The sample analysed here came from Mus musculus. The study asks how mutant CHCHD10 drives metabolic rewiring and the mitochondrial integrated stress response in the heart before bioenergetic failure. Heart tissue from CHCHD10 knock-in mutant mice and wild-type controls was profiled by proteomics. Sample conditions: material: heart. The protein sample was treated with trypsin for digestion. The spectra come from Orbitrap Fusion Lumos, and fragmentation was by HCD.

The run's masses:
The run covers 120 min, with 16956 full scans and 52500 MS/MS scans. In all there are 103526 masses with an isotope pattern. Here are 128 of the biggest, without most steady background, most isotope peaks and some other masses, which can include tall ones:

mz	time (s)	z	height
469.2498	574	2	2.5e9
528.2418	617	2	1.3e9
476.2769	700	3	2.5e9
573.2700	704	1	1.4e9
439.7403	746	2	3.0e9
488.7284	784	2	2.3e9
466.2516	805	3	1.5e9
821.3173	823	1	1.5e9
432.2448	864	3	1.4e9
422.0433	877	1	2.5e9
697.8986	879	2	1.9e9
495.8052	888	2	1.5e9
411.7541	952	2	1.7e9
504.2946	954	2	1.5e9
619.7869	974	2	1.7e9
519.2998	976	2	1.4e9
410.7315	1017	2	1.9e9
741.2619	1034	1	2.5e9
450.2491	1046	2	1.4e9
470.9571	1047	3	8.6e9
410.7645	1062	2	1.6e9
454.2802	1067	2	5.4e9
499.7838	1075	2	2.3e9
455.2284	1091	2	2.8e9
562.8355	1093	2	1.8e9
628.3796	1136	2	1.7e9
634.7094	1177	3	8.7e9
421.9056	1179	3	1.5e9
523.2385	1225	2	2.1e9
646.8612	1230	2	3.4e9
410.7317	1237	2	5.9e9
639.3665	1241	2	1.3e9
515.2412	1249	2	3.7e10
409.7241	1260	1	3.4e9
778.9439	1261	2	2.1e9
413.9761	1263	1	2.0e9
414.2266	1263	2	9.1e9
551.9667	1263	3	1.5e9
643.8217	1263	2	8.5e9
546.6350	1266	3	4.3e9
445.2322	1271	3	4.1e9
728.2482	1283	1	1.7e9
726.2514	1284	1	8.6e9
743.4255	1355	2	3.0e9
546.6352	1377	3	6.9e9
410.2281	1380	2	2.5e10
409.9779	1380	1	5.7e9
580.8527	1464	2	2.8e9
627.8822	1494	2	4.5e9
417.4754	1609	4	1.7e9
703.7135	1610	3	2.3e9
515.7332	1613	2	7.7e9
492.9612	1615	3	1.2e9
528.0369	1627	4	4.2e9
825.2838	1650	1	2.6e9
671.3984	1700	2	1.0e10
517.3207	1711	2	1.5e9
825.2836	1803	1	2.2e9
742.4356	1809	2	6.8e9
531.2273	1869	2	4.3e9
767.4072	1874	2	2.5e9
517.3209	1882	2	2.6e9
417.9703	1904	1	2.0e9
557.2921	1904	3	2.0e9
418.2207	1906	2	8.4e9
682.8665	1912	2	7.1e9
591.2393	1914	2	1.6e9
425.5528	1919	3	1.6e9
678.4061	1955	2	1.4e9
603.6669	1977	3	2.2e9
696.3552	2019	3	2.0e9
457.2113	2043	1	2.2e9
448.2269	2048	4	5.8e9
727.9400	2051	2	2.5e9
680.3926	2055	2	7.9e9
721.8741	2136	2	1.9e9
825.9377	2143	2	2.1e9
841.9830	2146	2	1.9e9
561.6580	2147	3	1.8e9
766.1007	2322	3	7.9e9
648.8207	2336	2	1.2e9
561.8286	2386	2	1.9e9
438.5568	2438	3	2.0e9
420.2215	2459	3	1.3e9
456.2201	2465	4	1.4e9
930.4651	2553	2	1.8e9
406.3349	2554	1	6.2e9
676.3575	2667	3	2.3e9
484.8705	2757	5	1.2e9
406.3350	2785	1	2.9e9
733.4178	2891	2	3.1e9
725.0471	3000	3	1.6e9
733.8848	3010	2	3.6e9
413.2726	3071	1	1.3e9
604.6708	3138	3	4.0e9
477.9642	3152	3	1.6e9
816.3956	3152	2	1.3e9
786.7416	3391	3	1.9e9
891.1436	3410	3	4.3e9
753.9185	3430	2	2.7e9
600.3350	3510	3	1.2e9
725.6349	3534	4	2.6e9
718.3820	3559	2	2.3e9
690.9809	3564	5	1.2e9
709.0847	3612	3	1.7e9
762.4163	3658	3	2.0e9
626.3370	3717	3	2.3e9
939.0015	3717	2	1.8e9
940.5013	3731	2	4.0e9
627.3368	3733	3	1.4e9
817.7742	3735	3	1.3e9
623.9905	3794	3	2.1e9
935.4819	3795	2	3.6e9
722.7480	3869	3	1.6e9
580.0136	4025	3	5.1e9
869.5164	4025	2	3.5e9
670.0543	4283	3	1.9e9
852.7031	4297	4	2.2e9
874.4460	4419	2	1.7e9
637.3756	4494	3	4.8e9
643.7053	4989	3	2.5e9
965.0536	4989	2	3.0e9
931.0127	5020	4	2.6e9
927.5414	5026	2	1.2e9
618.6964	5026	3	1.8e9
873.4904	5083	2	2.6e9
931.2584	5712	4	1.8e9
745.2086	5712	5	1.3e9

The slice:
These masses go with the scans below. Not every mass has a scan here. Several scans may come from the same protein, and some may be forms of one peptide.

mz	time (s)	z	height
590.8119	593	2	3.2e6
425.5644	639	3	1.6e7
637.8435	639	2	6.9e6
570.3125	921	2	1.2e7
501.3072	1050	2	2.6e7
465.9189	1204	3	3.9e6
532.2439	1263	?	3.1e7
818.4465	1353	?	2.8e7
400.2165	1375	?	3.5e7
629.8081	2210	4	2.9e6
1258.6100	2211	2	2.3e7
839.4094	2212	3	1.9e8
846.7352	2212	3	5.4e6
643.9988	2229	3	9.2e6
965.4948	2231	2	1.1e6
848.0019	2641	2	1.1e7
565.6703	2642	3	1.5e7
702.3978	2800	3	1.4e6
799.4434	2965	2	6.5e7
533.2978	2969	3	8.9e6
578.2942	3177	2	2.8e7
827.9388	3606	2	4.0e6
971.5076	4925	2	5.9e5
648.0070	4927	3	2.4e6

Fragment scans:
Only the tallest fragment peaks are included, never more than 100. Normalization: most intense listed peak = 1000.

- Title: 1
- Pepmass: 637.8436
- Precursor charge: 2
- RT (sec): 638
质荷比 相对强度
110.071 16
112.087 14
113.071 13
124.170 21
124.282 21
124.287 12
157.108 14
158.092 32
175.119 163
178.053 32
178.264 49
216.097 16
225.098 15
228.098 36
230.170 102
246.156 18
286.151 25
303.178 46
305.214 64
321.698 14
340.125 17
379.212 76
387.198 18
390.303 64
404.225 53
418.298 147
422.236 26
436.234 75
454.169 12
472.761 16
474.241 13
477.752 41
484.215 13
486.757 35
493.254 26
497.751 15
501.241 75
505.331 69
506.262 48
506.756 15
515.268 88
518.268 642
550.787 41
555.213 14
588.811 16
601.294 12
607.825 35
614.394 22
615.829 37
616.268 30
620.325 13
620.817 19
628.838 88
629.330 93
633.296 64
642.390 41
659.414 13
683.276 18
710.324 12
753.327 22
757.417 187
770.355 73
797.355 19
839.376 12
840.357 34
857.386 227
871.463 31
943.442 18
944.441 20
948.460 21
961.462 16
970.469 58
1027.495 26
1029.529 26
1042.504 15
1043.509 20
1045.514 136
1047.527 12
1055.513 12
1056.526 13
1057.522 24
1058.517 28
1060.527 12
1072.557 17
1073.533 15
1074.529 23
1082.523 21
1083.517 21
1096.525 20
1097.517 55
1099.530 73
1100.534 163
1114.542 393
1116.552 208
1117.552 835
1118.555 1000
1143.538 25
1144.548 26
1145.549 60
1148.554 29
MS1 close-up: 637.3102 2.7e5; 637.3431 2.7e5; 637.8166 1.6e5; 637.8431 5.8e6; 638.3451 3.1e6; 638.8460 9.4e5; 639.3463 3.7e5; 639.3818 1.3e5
Assignments: 518.268 is y5, 857.386 is y8, 757.417 is b4, 175.119 is y1, 418.298 is b1, 629.330 is precursor-NH3²⁺, 628.838 is precursor-H2O²⁺, 515.268 is b7²⁺, 379.212 is b4²⁺, 436.234 is b5²⁺, 501.241 is y5-NH3, 770.355 is y7, 505.331 is b2, 390.303 is a1, 633.296 is y6, 305.214 is tag ion, 404.225 is y4, 506.262 is b7-H2O²⁺, 303.178 is y3, 477.752 is b6-H2O²⁺, 550.787 is b8²⁺, 642.390 is b3, 486.757 is b6²⁺, 840.357 is y8-NH3, 158.092 is y1-NH3, 871.463 is b5, 616.268 is y6-NH3, 1029.529 is b7, 286.151 is y3-NH3, 614.394 is a3, 753.327 is y7-NH3, 387.198 is y4-NH3, 246.156 is y2, 340.125 is int. SHD, 110.071 is H immonium, 506.756 is b7-NH3²⁺, 112.087 is R-NH3 immonium, 157.108 is y1-H2O, 454.169 is int. SHDN, 839.376 is y8-H2O
Candidate: (tmtpro)-LSHDNTGAR
Reliability: almost certain, 99%
Protein: Presequence protease, mitochondrial (Pitrm1, Q8K411)

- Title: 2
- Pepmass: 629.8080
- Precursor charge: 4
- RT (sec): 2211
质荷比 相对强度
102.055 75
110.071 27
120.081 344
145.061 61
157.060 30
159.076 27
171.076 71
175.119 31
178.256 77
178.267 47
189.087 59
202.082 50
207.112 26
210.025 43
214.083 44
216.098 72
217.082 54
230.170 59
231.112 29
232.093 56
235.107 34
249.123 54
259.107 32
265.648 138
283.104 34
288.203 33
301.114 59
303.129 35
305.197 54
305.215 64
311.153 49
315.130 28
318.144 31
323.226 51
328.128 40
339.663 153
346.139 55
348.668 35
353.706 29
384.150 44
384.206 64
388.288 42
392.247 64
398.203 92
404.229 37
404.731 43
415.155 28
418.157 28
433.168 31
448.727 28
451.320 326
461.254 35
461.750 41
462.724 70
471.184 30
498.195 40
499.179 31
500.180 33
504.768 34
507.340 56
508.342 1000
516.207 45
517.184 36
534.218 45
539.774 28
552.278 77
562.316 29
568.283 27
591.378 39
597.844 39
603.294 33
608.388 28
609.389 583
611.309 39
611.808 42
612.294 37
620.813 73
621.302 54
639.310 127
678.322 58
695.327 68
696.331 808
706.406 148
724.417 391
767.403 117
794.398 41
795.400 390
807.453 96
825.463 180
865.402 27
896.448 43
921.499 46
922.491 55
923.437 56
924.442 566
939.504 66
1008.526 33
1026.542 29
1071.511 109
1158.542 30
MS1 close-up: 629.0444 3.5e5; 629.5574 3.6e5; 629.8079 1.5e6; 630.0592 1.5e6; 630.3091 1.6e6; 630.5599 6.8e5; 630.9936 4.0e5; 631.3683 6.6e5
Assignments: 508.342 is y2, 696.331 is b4, 609.389 is y3, 924.442 is b6, 724.417 is y4, 795.400 is b5, 120.081 is F immonium, 451.320 is y1, 825.463 is y5, 706.406 is y4-H2O, 639.310 is b3, 767.403 is a5, 1071.511 is b7, 807.453 is y5-H2O, 552.278 is b2, 102.055 is E immonium, 216.098 is int. NT, 171.076 is int. ST-H2O, 939.504 is y6, 305.215 is tag ion, 392.247 is b1, 145.061 is int. SG, 189.087 is int. ST, 678.322 is b4-H2O, 232.093 is int. SGS, 346.139 is int. GSSN, 305.197 is y3²⁺, 217.082 is int. TD, 621.302 is b3-H2O, 202.082 is int. SN, 921.499 is y6-H2O, 214.083 is int. SGS-H2O, 896.448 is a6, 611.309 is a3, 591.378 is y3-H2O, 404.229 is y5-H2O²⁺, 303.129 is int. SNT, 461.254 is y6-H2O²⁺, 235.107 is int. FS, 504.768 is y7-H2O²⁺, 1008.526 is y7-H2O, 1158.542 is b8, 1026.542 is y7, 353.706 is y4-H2O²⁺, 418.157 is int. SNTD, 159.076 is int. TG, 207.112 is int. FS-CO
Candidate: (tmtpro)-SC(cam)SGVEFSTSGSSNTDTGK(tmtpro)
Reliability: almost certain, 99%
Protein: Non-selective voltage-gated ion channel VDAC2 (Vdac2, Q60930)

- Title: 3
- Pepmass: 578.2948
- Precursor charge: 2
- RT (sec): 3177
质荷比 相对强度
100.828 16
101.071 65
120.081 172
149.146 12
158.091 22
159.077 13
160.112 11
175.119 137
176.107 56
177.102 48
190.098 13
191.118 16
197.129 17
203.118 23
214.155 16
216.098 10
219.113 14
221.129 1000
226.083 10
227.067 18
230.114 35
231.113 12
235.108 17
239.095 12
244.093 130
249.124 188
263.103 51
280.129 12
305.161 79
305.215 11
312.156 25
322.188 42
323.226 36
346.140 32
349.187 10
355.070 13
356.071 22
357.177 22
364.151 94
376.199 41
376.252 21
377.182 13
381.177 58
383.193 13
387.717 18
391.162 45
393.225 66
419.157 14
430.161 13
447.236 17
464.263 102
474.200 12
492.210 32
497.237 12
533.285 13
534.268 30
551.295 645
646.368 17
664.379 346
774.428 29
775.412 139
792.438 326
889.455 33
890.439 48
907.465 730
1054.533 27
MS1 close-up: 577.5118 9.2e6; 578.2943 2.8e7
Assignments: 221.129 is a2, 907.465 is y8, 551.295 is y5, 664.379 is y6, 792.438 is y7, 249.124 is b2, 120.081 is F immonium, 775.412 is y7-NH3, 175.119 is y1, 244.093 is int. DQ, 464.263 is y4, 364.151 is b3, 305.161 is y2-NH3, 393.225 is y3, 101.071 is Q immonium, 263.103 is int. FD, 890.439 is y8-NH3, 391.162 is int. FDQ, 322.188 is y2, 376.199 is y3-NH3, 230.114 is int. SAA, 889.455 is y8-H2O, 492.210 is b4, 346.140 is b3-H2O, 534.268 is y5-NH3, 774.428 is y7-H2O, 1054.533 is y9, 158.091 is y1-NH3, 357.177 is int. DQI, 387.717 is y7-H2O²⁺, 447.236 is y4-NH3, 235.108 is int. FD-CO, 646.368 is y6-H2O, 191.118 is int. AF-CO, 219.113 is int. AF, 159.077 is int. SA, 533.285 is y5-H2O, 377.182 is int. SAAF, 231.113 is b2-H2O, 474.200 is b4-H2O, 216.098 is int. DQ-CO
Candidate: TFDQISAAFR
Reliability: almost certain, 99%
Protein: Solute carrier family 2, facilitated glucose transporter member 4 (Slc2a4, P14142)

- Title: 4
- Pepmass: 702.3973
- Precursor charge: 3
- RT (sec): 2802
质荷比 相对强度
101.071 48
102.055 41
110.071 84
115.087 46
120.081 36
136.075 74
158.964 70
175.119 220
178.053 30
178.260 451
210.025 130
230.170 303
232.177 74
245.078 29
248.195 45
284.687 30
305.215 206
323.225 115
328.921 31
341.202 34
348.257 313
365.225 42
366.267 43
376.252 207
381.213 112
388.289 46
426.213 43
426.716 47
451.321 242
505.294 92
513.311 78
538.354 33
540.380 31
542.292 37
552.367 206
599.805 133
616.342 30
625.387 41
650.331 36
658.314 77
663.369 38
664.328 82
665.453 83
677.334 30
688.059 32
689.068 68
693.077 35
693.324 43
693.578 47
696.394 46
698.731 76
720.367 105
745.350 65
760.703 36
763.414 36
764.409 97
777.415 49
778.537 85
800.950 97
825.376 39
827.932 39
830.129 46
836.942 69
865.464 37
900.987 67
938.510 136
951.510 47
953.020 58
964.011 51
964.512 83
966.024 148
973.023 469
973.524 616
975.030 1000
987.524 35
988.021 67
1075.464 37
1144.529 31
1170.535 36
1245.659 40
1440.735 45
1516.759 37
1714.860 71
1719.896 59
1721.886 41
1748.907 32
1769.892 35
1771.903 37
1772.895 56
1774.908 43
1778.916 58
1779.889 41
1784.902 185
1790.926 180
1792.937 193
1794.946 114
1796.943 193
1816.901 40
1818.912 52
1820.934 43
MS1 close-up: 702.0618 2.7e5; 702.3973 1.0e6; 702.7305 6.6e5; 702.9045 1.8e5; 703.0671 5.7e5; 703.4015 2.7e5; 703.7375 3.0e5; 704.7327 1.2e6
Assignments: 348.257 is a1, 451.321 is y1, 376.252 is b1, 305.215 is tag ion, 552.367 is y2, 599.805 is b8²⁺, 800.950 is y11²⁺, 764.409 is b5, 505.294 is b2, 778.537 is y4, 665.453 is y3, 664.328 is b9²⁺, 136.075 is Y immonium, 777.415 is b11²⁺, 696.394 is precursor-H2O³⁺, 1440.735 is b10, 102.055 is E immonium, 827.932 is b12²⁺, 663.369 is b4, 542.292 is b7²⁺, 865.464 is y12²⁺
Candidate: (tmtpro)-AEGTTYRDELLTK(tmtpro)
Reliability: almost certain, 99%
Protein: AP-3 complex subunit delta-1 (Ap3d1, O54774)

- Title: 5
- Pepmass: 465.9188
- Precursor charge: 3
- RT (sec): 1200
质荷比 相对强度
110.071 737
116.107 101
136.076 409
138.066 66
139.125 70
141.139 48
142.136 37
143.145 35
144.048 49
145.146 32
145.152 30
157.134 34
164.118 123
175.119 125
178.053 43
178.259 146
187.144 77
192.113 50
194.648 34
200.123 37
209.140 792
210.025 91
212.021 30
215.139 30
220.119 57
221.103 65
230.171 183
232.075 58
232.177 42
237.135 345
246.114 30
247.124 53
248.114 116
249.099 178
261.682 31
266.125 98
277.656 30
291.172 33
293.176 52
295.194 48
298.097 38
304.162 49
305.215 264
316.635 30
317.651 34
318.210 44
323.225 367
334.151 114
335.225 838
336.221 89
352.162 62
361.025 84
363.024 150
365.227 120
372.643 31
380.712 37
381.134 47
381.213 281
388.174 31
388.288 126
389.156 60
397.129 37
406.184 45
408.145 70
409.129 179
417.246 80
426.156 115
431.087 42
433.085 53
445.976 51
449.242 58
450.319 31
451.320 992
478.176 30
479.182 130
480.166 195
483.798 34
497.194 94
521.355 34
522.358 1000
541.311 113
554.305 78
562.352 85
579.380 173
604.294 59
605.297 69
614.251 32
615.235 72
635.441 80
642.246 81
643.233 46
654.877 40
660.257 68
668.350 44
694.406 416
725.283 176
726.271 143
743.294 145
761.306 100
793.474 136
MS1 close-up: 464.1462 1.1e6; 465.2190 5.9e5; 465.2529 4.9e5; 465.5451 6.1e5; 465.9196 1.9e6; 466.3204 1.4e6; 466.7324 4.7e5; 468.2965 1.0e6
Assignments: 522.358 is y2, 451.320 is y1, 110.071 is H immonium, 136.076 is Y immonium, 305.215 is tag ion, 480.166 is b4-NH3, 409.129 is b3-NH3, 249.099 is b4²⁺, 743.294 is b6-H2O, 479.182 is b4-H2O, 248.114 is b2-H2O, 426.156 is b3, 761.306 is b6, 266.125 is b2, 497.194 is b4, 642.246 is b5-H2O, 635.441 is y3, 408.145 is b3-H2O, 660.257 is b5, 449.242 is int. AYTI, 643.233 is b5-NH3, 261.682 is y2²⁺, 372.643 is b6-NH3²⁺
Candidate: QHC(cam)AYTIAK(tmtpro)
Reliability: almost certain, 99%
Protein: Hydroxysteroid dehydrogenase-like protein 2 (Hsdl2, Q2TPA8)

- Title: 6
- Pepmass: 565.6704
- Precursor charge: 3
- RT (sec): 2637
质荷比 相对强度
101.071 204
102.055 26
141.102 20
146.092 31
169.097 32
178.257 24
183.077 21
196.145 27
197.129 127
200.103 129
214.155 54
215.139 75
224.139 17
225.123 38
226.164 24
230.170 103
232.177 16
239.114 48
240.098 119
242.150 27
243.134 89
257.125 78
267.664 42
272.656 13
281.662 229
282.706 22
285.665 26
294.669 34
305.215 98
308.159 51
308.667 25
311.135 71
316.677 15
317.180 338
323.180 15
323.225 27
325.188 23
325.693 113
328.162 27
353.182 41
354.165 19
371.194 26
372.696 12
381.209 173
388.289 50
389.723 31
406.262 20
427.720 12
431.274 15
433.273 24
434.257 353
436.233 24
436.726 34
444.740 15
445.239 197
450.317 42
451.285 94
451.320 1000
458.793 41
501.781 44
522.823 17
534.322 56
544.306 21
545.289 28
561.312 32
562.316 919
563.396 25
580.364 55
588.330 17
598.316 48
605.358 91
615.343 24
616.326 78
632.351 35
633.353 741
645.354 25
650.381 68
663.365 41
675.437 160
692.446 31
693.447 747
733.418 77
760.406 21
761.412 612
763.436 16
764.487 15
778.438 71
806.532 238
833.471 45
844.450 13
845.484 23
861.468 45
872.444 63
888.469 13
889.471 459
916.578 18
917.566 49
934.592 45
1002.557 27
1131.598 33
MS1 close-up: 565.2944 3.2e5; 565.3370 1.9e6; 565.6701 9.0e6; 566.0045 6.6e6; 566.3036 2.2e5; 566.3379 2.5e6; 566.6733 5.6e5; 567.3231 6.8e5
Assignments: 451.320 is y1, 562.316 is b2, 693.447 is y3, 633.353 is b3, 761.412 is b4, 889.471 is b5, 434.257 is b1, 806.532 is y4, 101.071 is Q immonium, 675.437 is y3-H2O, 200.103 is int. QA, 305.215 is tag ion, 605.358 is a3, 243.134 is int. IE, 257.125 is int. QQ, 616.326 is b3-NH3, 733.418 is a4, 215.139 is int. IE-CO, 872.444 is b5-NH3, 534.322 is a2, 214.155 is int. QI-CO, 917.566 is y5-NH3, 934.592 is y5, 353.182 is int. QIE-H2O, 458.793 is y5-H2O²⁺, 225.123 is int. IE-H2O, 1131.598 is b7, 545.289 is b2-NH3, 1002.557 is b6, 242.150 is int. QI, 328.162 is int. QAQ, 102.055 is E immonium, 371.194 is int. QIE, 226.164 is y1²⁺, 615.343 is b3-H2O, 282.706 is y2²⁺, 544.306 is b2-H2O, 406.262 is a1, 916.578 is y5-H2O, 522.823 is y6-H2O²⁺
Candidate: (tmtpro)-EQAQQIELK(tmtpro)
Reliability: almost certain, 99%
Protein: Presequence protease, mitochondrial (Pitrm1, Q8K411)

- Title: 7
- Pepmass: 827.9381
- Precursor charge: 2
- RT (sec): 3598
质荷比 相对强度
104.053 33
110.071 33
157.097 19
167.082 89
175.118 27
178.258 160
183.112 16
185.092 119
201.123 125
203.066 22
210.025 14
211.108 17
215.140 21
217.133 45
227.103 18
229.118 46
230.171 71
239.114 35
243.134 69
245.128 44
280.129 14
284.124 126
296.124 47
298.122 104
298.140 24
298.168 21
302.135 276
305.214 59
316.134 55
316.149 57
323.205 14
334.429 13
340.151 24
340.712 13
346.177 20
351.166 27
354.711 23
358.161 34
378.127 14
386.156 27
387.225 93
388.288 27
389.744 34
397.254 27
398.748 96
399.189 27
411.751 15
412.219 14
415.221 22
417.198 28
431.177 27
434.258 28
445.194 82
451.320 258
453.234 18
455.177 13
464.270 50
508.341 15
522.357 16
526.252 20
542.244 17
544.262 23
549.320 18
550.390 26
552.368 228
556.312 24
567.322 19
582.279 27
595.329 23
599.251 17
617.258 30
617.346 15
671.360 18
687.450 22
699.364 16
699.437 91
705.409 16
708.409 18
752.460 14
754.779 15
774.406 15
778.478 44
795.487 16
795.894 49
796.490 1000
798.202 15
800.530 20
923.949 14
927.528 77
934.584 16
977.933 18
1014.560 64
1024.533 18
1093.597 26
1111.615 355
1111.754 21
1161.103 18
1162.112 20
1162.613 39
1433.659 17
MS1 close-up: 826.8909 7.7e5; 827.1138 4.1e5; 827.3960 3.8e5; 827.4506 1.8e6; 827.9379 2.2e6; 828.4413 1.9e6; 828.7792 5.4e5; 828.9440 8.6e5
Assignments: 796.490 is y4, 1111.615 is y7, 302.135 is b3, 451.320 is y1, 552.368 is y2, 284.124 is b3-H2O, 201.123 is int. DI-CO, 185.092 is int. PS, 298.122 is int. PSM-H2O, 387.225 is a4, 699.437 is y3, 167.082 is int. PS-H2O, 445.194 is int. SDIE, 927.528 is y5, 243.134 is int. IE, 1014.560 is y6, 305.214 is tag ion, 316.149 is int. SDI, 316.134 is int. PSM, 229.118 is int. DI, 217.133 is int. PF-CO, 245.128 is int. PF, 778.478 is y4-H2O, 358.161 is int. DIE, 104.053 is M immonium, 1093.597 is y7-H2O, 298.140 is int. SDI-H2O, 556.312 is y7²⁺, 340.151 is int. DIE-H2O, 544.262 is b5, 415.221 is b4, 203.066 is int. SD, 215.140 is int. IE-CO, 346.177 is int. PFT, 526.252 is b5-H2O, 157.097 is int. PS-CO, 227.103 is int. EP
Candidate: VSDIEPSMPFTK(tmtpro)
Reliability: almost certain, 99%
Protein: Presequence protease, mitochondrial (Pitrm1, Q8K411)

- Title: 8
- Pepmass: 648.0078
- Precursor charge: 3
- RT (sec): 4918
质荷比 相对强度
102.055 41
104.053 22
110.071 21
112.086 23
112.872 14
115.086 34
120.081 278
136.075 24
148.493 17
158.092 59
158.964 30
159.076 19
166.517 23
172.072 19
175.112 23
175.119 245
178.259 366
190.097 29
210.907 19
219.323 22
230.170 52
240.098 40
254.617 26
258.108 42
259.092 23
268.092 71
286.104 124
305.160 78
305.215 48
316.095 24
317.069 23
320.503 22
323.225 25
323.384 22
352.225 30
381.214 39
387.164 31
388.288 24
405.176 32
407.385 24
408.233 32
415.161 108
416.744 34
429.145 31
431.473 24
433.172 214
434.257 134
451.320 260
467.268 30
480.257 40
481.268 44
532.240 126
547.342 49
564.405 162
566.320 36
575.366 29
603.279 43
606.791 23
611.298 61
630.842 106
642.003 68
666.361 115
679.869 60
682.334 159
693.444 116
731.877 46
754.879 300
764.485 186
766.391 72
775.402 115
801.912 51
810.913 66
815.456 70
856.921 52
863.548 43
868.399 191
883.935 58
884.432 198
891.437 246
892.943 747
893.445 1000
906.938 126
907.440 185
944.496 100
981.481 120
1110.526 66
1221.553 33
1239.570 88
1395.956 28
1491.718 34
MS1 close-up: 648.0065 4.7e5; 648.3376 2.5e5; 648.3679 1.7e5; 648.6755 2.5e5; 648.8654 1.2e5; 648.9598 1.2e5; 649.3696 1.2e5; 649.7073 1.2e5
Assignments: 754.879 is y13²⁺, 120.081 is F immonium, 175.119 is y1, 868.399 is y8, 682.334 is y6, 434.257 is b1, 981.481 is y9, 666.361 is b9²⁺, 775.402 is b11²⁺, 630.842 is b8²⁺, 944.496 is b5-NH3, 1239.570 is y11, 305.160 is y2-NH3, 766.391 is b11-H2O²⁺, 815.456 is b4-NH3, 642.003 is precursor-H2O³⁺, 1110.526 is y10, 810.913 is b12²⁺, 611.298 is y5, 158.092 is y1-NH3, 801.912 is b12-H2O²⁺, 547.342 is b2, 305.215 is tag ion, 731.877 is b10²⁺, 481.268 is b5²⁺, 258.108 is int. GEA, 102.055 is E immonium, 480.257 is y4, 240.098 is int. GEA-H2O, 566.320 is b7²⁺, 1491.718 is y13-NH3, 416.744 is b4²⁺, 1221.553 is y11-H2O, 408.233 is b4-NH3²⁺, 352.225 is b3²⁺, 112.086 is R-NH3 immonium, 104.053 is M immonium
Candidate: (tmtpro)-ELREELGEAMSAFR
Reliability: almost certain, 99%
Protein: U8 snoRNA-decapping enzyme (Nudt16, Q6P3D0)

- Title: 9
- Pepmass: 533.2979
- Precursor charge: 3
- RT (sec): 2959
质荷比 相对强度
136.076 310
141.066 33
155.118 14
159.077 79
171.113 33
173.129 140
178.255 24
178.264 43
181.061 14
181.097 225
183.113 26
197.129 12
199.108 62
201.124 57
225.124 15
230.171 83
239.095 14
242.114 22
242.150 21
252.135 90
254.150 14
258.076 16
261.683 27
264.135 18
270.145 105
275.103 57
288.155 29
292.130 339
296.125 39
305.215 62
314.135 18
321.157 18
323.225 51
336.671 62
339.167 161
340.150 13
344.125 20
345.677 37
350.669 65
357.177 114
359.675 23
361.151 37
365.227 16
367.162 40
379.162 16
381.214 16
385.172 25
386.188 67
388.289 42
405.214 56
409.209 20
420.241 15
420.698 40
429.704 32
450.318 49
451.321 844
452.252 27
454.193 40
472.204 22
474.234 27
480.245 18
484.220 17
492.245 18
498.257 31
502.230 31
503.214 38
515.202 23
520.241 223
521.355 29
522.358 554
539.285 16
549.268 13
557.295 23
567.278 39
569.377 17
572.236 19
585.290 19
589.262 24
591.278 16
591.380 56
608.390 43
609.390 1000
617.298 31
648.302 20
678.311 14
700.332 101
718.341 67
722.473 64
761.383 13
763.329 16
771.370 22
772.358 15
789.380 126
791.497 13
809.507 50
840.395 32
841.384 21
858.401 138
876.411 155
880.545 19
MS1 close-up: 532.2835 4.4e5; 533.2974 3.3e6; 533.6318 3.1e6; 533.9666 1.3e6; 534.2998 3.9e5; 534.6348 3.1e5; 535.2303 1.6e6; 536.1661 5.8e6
Assignments: 609.390 is y3, 451.321 is y1, 522.358 is y2, 292.130 is b2, 136.076 is Y immonium, 181.097 is int. PT-H2O, 520.241 is b4, 876.411 is b8, 173.129 is int. SI-CO, 858.401 is b8-H2O, 789.380 is b7, 357.177 is int. QLD, 270.145 is int. PTA, 700.332 is b6-H2O, 252.135 is int. PTA-H2O, 159.077 is int. AS, 718.341 is b6, 722.473 is y4, 199.108 is int. PT, 305.215 is tag ion, 201.124 is int. SI, 275.103 is b2-NH3, 591.380 is y3-H2O, 405.214 is b3, 809.507 is y5, 296.125 is int. DPT-H2O, 503.214 is b4-NH3, 171.113 is int. PT-CO, 141.066 is int. AS-H2O, 617.298 is b5, 502.230 is b4-H2O, 288.155 is int. SIS, 261.683 is y2²⁺, 183.113 is int. SI-H2O, 385.172 is int. DPTA, 557.295 is int. PTASIS, 771.370 is b7-H2O, 242.150 is int. QL, 880.545 is y6, 314.135 is int. DPT, 264.135 is a2, 492.245 is a4, 772.358 is b7-NH3, 761.383 is a7, 791.497 is y5-H2O
Candidate: YQLDPTASISAK(tmtpro)
Reliability: almost certain, 99%
Protein: Non-selective voltage-gated ion channel VDAC2 (Vdac2, Q60930)

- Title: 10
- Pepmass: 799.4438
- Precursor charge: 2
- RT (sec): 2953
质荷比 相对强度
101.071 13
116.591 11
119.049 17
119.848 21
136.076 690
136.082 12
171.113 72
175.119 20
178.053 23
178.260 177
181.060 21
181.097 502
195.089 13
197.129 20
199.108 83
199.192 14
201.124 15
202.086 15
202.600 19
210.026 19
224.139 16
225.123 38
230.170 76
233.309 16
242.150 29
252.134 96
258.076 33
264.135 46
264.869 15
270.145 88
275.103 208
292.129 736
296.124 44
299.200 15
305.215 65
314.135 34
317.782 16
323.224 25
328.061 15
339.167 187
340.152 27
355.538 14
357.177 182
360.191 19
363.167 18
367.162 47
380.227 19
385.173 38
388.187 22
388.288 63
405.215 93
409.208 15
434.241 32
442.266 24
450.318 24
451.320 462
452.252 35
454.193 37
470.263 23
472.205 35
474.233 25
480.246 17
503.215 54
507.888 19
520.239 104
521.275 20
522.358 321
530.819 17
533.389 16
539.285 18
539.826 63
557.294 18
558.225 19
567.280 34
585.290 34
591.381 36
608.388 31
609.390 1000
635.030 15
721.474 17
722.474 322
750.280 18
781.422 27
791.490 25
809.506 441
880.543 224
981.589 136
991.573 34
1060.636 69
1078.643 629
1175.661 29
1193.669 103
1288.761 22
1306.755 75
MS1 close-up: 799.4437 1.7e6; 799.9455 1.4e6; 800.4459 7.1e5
The same neutral mass as scan 9, at another charge and at about the same time. Recurring here: that scan's b3, b4, y1, y2, y3, y4, y5 and y6.
Assignments: 609.390 is y3, 292.129 is b2, 136.076 is Y immonium, 1078.643 is y8, 181.097 is int. PT-H2O, 451.320 is y1, 809.506 is y5, 722.474 is y4, 522.358 is y2, 880.543 is y6, 275.103 is b2-NH3, 357.177 is int. QLD, 981.589 is y7, 520.239 is b4, 1193.669 is y9, 252.134 is int. PTA-H2O, 405.215 is b3, 270.145 is int. PTA, 199.108 is int. PT, 1306.755 is y10, 171.113 is int. PT-CO, 1060.636 is y8-H2O, 305.215 is tag ion, 539.826 is y8²⁺, 503.215 is b4-NH3, 264.135 is a2, 296.124 is int. DPT-H2O, 385.173 is int. DPTA, 591.381 is y3-H2O, 314.135 is int. DPT, 242.150 is int. QL, 1175.661 is y9-H2O, 791.490 is y5-H2O, 470.263 is int. PTASI, 388.187 is b3-NH3, 557.294 is int. PTASIS, 530.819 is y8-H2O²⁺, 201.124 is int. SI, 101.071 is Q immonium
Candidate: YQLDPTASISAK(tmtpro)
Reliability: almost certain, 99%
Protein: Non-selective voltage-gated ion channel VDAC2 (Vdac2, Q60930)

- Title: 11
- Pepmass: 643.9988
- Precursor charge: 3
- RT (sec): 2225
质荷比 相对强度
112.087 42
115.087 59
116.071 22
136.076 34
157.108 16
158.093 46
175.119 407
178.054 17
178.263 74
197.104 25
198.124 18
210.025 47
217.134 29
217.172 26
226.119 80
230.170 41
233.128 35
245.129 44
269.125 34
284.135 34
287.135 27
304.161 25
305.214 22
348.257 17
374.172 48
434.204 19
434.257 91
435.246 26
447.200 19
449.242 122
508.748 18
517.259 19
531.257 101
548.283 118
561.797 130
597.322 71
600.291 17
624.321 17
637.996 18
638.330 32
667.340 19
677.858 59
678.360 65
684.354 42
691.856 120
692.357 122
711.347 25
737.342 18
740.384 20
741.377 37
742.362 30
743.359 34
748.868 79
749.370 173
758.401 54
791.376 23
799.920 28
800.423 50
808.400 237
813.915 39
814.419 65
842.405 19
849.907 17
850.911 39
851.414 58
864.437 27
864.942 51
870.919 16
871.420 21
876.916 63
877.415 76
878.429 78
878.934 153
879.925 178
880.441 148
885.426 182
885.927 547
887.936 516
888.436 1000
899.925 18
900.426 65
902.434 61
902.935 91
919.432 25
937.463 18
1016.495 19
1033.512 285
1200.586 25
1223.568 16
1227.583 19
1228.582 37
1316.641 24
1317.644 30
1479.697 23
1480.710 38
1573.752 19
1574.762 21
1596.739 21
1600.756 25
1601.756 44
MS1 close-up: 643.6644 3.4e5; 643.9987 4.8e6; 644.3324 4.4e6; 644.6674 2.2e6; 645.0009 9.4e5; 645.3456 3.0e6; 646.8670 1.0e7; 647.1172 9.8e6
Assignments: 175.119 is y1, 1033.512 is y8, 808.400 is y6, 561.797 is b7²⁺, 449.242 is b5²⁺, 692.357 is b9²⁺ iso1, 691.856 is b9²⁺, 548.283 is y4, 531.257 is y4-NH3, 434.257 is b1, 226.119 is y3²⁺, 748.868 is y12²⁺, 597.322 is b2, 814.419 is b11²⁺ iso1, 374.172 is int. PFE, 158.093 is y1-NH3, 684.354 is b3, 112.087 is R-NH3 immonium, 813.915 is b11²⁺, 1480.710 is y12-NH3 iso1, 741.377 is b4, 136.076 is Y immonium, 638.330 is precursor-H2O³⁺ iso1, 1317.644 is y11-NH3 iso1, 287.135 is y2-NH3, 711.347 is y5, 919.432 is y7-NH3, 304.161 is y2, 1316.641 is y11-NH3, 791.376 is y6-NH3, 1479.697 is y12-NH3, 305.214 is tag ion, 740.384 is b10²⁺, 517.259 is y8²⁺, 434.204 is y3-NH3, 667.340 is y11²⁺, 637.996 is precursor-H2O³⁺, 508.748 is y8-NH3²⁺, 157.108 is y1-H2O
Candidate: (tmtpro)-EYSGRPQPYPFER
Reliability: almost certain, 99%
Protein: Mitochondrial coenzyme A transporter SLC25A42 (Slc25a42, Q8R0Y8)

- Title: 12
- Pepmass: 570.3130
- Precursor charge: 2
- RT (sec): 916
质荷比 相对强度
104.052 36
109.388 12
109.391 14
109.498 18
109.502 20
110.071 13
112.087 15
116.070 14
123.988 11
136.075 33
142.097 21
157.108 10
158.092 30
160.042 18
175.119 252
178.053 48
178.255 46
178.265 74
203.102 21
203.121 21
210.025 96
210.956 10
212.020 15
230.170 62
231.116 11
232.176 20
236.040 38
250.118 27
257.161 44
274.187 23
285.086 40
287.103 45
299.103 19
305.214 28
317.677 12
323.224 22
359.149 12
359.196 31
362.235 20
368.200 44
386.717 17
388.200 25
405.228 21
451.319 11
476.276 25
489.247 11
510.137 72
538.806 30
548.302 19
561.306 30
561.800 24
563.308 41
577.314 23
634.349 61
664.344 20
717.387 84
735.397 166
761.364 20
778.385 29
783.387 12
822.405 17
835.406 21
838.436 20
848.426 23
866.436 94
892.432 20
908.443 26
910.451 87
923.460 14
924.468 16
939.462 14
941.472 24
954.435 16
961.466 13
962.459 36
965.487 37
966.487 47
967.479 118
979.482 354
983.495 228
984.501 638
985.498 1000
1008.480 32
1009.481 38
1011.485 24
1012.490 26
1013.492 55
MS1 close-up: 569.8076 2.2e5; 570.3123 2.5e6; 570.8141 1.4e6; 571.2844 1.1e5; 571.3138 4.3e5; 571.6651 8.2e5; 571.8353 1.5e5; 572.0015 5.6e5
Assignments: 175.119 is y1, 735.397 is b5, 866.436 is b6, 717.387 is b5-H2O, 634.349 is b4, 257.161 is y2-NH3, 563.308 is b3, 104.052 is M immonium, 561.306 is precursor-H2O²⁺, 158.092 is y1-NH3, 778.385 is y7, 305.214 is tag ion, 388.200 is y3-NH3, 476.276 is b2, 561.800 is precursor-NH3²⁺, 577.314 is y5, 848.426 is b6-H2O, 274.187 is y2, 405.228 is y3, 761.364 is y7-NH3, 838.436 is a6, 362.235 is b1, 664.344 is y6, 112.087 is R-NH3 immonium, 489.247 is y4-NH3, 157.108 is y1-H2O
Candidate: (tmtpro)-GNSATMVR
Reliability: almost certain, 99%
Protein: Mitochondrial coenzyme A transporter SLC25A42 (Slc25a42, Q8R0Y8)

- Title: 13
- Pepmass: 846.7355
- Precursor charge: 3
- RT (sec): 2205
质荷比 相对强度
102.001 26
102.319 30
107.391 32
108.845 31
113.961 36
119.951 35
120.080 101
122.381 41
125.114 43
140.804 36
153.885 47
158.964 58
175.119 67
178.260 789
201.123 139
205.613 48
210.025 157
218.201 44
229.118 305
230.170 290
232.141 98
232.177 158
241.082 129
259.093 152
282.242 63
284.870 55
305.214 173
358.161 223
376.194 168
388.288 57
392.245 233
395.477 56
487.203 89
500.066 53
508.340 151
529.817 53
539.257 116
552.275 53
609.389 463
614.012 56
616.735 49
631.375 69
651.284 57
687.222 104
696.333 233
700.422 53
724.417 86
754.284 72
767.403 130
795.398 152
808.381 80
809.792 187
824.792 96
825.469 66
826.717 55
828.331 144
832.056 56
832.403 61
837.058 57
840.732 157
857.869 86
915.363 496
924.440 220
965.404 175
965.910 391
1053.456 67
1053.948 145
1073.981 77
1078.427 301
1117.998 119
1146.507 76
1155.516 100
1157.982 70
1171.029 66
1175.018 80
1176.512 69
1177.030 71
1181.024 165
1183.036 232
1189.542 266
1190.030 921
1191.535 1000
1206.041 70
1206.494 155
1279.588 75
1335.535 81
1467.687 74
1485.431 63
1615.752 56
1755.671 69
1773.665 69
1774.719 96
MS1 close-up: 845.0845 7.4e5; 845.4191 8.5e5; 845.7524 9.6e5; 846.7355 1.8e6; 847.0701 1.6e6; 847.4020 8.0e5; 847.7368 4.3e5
Assignments: nothing assigned
Candidate: unassigned

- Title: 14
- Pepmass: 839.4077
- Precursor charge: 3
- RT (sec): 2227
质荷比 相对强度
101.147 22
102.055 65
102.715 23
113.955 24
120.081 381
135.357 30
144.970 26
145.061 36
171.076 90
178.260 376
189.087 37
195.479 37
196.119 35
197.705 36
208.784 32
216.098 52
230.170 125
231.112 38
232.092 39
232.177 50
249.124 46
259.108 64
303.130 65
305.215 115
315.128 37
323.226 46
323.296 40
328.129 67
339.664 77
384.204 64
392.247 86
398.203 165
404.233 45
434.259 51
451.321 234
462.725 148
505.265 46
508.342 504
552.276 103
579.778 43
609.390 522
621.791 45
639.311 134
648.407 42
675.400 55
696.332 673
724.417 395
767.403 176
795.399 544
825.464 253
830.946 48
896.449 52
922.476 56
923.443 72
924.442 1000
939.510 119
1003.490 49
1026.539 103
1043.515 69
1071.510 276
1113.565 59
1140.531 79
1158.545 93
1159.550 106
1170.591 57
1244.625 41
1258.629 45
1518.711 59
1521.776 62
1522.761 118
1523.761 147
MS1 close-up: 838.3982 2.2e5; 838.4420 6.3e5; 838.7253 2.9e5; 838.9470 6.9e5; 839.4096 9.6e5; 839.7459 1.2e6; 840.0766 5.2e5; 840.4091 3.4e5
The same neutral mass as scan 2, at another charge and at about the same time. Recurring here: that scan's b8, y1, y2, y3, y4, y5, y6 and y7.
Assignments: 924.442 is b6, 696.332 is b4, 795.399 is b5, 609.390 is y3, 508.342 is y2, 724.417 is y4, 120.081 is F immonium, 1071.510 is b7, 825.464 is y5, 451.321 is y1, 767.403 is a5, 639.311 is b3, 939.510 is y6, 305.215 is tag ion, 1159.550 is b8 iso1, 552.276 is b2, 1026.539 is y7, 1158.545 is b8, 171.076 is int. ST-H2O, 392.247 is b1, 1140.531 is b8-H2O, 1043.515 is a7, 102.055 is E immonium, 303.130 is int. SNT, 1113.565 is y8, 1170.591 is y9, 922.476 is y6-NH3, 216.098 is int. NT, 896.449 is a6, 505.265 is y7-NH3²⁺, 404.233 is y5-H2O²⁺, 232.092 is int. SGS, 189.087 is int. ST, 145.061 is int. SG
Candidate: (tmtpro)-SC(cam)SGVEFSTSGSSNTDTGK(tmtpro)
Reliability: almost certain, 99%
Protein: Non-selective voltage-gated ion channel VDAC2 (Vdac2, Q60930)

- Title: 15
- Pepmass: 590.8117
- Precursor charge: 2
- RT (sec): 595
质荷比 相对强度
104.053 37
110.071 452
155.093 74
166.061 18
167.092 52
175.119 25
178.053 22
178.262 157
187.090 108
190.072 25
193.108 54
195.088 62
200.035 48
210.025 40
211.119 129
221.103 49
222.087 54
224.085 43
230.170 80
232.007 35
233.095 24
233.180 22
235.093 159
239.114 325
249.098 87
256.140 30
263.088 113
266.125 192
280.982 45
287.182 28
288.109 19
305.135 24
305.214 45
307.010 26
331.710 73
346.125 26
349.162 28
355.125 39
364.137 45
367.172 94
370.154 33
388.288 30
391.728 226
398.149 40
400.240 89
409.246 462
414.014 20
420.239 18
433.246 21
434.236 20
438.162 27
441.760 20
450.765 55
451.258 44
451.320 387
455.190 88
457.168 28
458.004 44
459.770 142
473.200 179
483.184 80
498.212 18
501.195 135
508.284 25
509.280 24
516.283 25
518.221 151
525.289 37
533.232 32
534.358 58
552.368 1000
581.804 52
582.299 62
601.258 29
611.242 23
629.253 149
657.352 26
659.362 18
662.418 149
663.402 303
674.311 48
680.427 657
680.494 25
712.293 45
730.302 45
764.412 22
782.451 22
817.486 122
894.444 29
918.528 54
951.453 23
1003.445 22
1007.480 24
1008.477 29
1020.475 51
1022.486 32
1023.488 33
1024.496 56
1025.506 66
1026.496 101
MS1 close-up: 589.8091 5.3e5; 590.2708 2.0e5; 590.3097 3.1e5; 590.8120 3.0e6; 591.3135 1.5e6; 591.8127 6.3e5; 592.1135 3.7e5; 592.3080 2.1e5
Assignments: 552.368 is y2, 680.427 is y3, 409.246 is y4²⁺, 110.071 is H immonium, 451.320 is y1, 239.114 is int. TH, 663.402 is y3-NH3, 266.125 is int. HQ, 473.200 is a4, 235.093 is a2, 662.418 is y3-H2O, 629.253 is b5, 459.770 is y5²⁺, 501.195 is b4, 211.119 is int. TH-CO, 817.486 is y4, 263.088 is b2, 367.172 is int. THQ, 400.240 is y4-H2O²⁺, 483.184 is b4-H2O, 582.299 is precursor-NH3²⁺, 534.358 is y2-H2O, 450.765 is y5-H2O²⁺, 918.528 is y5, 581.804 is precursor-H2O²⁺, 221.103 is int. TH-H2O, 730.302 is b6, 364.137 is b3, 712.293 is b6-H2O, 305.214 is tag ion, 451.258 is y5-NH3²⁺, 104.053 is M immonium, 525.289 is y6²⁺, 370.154 is int. MTH, 601.258 is a5, 349.162 is int. THQ-H2O, 346.125 is b3-H2O, 516.283 is y6-H2O²⁺, 233.095 is int. MT, 611.242 is b5-H2O, 498.212 is int. MTHQ
Candidate: MMTHQTK(tmtpro)
Reliability: almost certain, 99%
Protein: NADH-ubiquinone oxidoreductase chain 2 (mt-Nd2, P03893)

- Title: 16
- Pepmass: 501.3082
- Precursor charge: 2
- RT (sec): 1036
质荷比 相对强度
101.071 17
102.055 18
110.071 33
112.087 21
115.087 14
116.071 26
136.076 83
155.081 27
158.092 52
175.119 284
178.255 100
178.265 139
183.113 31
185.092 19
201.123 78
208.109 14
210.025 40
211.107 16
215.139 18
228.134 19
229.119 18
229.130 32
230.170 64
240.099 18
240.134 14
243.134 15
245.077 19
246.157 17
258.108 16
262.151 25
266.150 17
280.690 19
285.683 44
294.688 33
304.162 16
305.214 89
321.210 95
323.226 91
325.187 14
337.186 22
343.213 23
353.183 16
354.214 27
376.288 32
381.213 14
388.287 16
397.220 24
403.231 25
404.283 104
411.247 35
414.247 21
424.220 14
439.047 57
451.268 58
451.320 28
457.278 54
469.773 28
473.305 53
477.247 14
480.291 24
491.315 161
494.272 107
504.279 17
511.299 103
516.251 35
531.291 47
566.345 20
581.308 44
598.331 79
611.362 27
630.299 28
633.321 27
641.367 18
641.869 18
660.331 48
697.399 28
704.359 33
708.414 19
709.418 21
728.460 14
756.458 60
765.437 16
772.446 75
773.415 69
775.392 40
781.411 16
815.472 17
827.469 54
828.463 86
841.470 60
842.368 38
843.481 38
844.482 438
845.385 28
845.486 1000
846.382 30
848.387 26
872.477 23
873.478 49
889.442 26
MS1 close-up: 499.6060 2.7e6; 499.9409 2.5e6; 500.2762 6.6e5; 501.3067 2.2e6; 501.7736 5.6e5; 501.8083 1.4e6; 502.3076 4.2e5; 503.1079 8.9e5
Assignments: 175.119 is y1, 491.315 is b2, 494.272 is y5-NH3, 404.283 is b1, 511.299 is y5, 305.214 is tag ion, 598.331 is y6, 756.458 is b5, 473.305 is b2-H2O, 158.092 is y1-NH3, 581.308 is y6-NH3, 376.288 is a1, 229.130 is y2-NH3, 397.220 is y4-NH3, 337.186 is int. PPAA, 112.087 is R-NH3 immonium, 414.247 is y4, 246.157 is y2, 266.150 is int. PPA, 353.183 is int. SPPA, 240.134 is int. PAA, 728.460 is a5
Candidate: (tmtpro)-VSPPAAR
Reliability: highly likely, 95%
Protein: Translocator protein (Tspo, P50637)

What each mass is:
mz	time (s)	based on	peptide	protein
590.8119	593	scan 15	MMTHQTK(tmtpro)	mt-Nd2
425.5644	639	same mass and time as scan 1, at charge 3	(tmtpro)-LSHDNTGAR	Pitrm1
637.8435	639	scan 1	(tmtpro)-LSHDNTGAR	Pitrm1
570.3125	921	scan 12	(tmtpro)-GNSATMVR	Slc25a42
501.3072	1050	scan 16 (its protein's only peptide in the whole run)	(tmtpro)-VSPPAAR	Tspo (rests on one peptide)
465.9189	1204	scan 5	QHC(cam)AYTIAK(tmtpro)	Hsdl2
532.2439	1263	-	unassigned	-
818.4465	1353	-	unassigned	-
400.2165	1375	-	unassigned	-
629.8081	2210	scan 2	(tmtpro)-SC(cam)SGVEFSTSGSSNTDTGK(tmtpro)	Vdac2
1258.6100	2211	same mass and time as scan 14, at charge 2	(tmtpro)-SC(cam)SGVEFSTSGSSNTDTGK(tmtpro)	Vdac2
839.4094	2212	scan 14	(tmtpro)-SC(cam)SGVEFSTSGSSNTDTGK(tmtpro)	Vdac2
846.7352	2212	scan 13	unassigned	-
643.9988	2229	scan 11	(tmtpro)-EYSGRPQPYPFER	Slc25a42
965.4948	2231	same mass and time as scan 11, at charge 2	(tmtpro)-EYSGRPQPYPFER	Slc25a42
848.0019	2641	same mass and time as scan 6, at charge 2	(tmtpro)-EQAQQIELK(tmtpro)	Pitrm1
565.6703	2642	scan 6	(tmtpro)-EQAQQIELK(tmtpro)	Pitrm1
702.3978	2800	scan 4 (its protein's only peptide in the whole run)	(tmtpro)-AEGTTYRDELLTK(tmtpro)	Ap3d1 (rests on one peptide)
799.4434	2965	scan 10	YQLDPTASISAK(tmtpro)	Vdac2
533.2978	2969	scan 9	YQLDPTASISAK(tmtpro)	Vdac2
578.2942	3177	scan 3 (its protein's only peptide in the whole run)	TFDQISAAFR	Slc2a4 (rests on one peptide)
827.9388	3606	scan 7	VSDIEPSMPFTK(tmtpro)	Pitrm1
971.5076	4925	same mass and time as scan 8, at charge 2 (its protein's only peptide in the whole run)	(tmtpro)-ELREELGEAMSAFR	Nudt16 (rests on one peptide)
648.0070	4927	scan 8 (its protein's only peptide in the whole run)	(tmtpro)-ELREELGEAMSAFR	Nudt16 (rests on one peptide)

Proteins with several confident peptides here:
- Scans 1, 6 and 7: 3 peptides of Presequence protease, mitochondrial (Pitrm1, Q8K411). These scans cover residues 67-75, 562-573 and 634-642 of its 1036 residues.
- Scans 2, 9, 10 and 14: 2 peptides of Non-selective voltage-gated ion channel VDAC2 (Vdac2, Q60930). These scans cover residues 47-65 and 237-248 of its 295 residues.
- Scans 11 and 12: 2 peptides of Mitochondrial coenzyme A transporter SLC25A42 (Slc25a42, Q8R0Y8). These scans cover residues 92-99 and 217-229 of its 318 residues.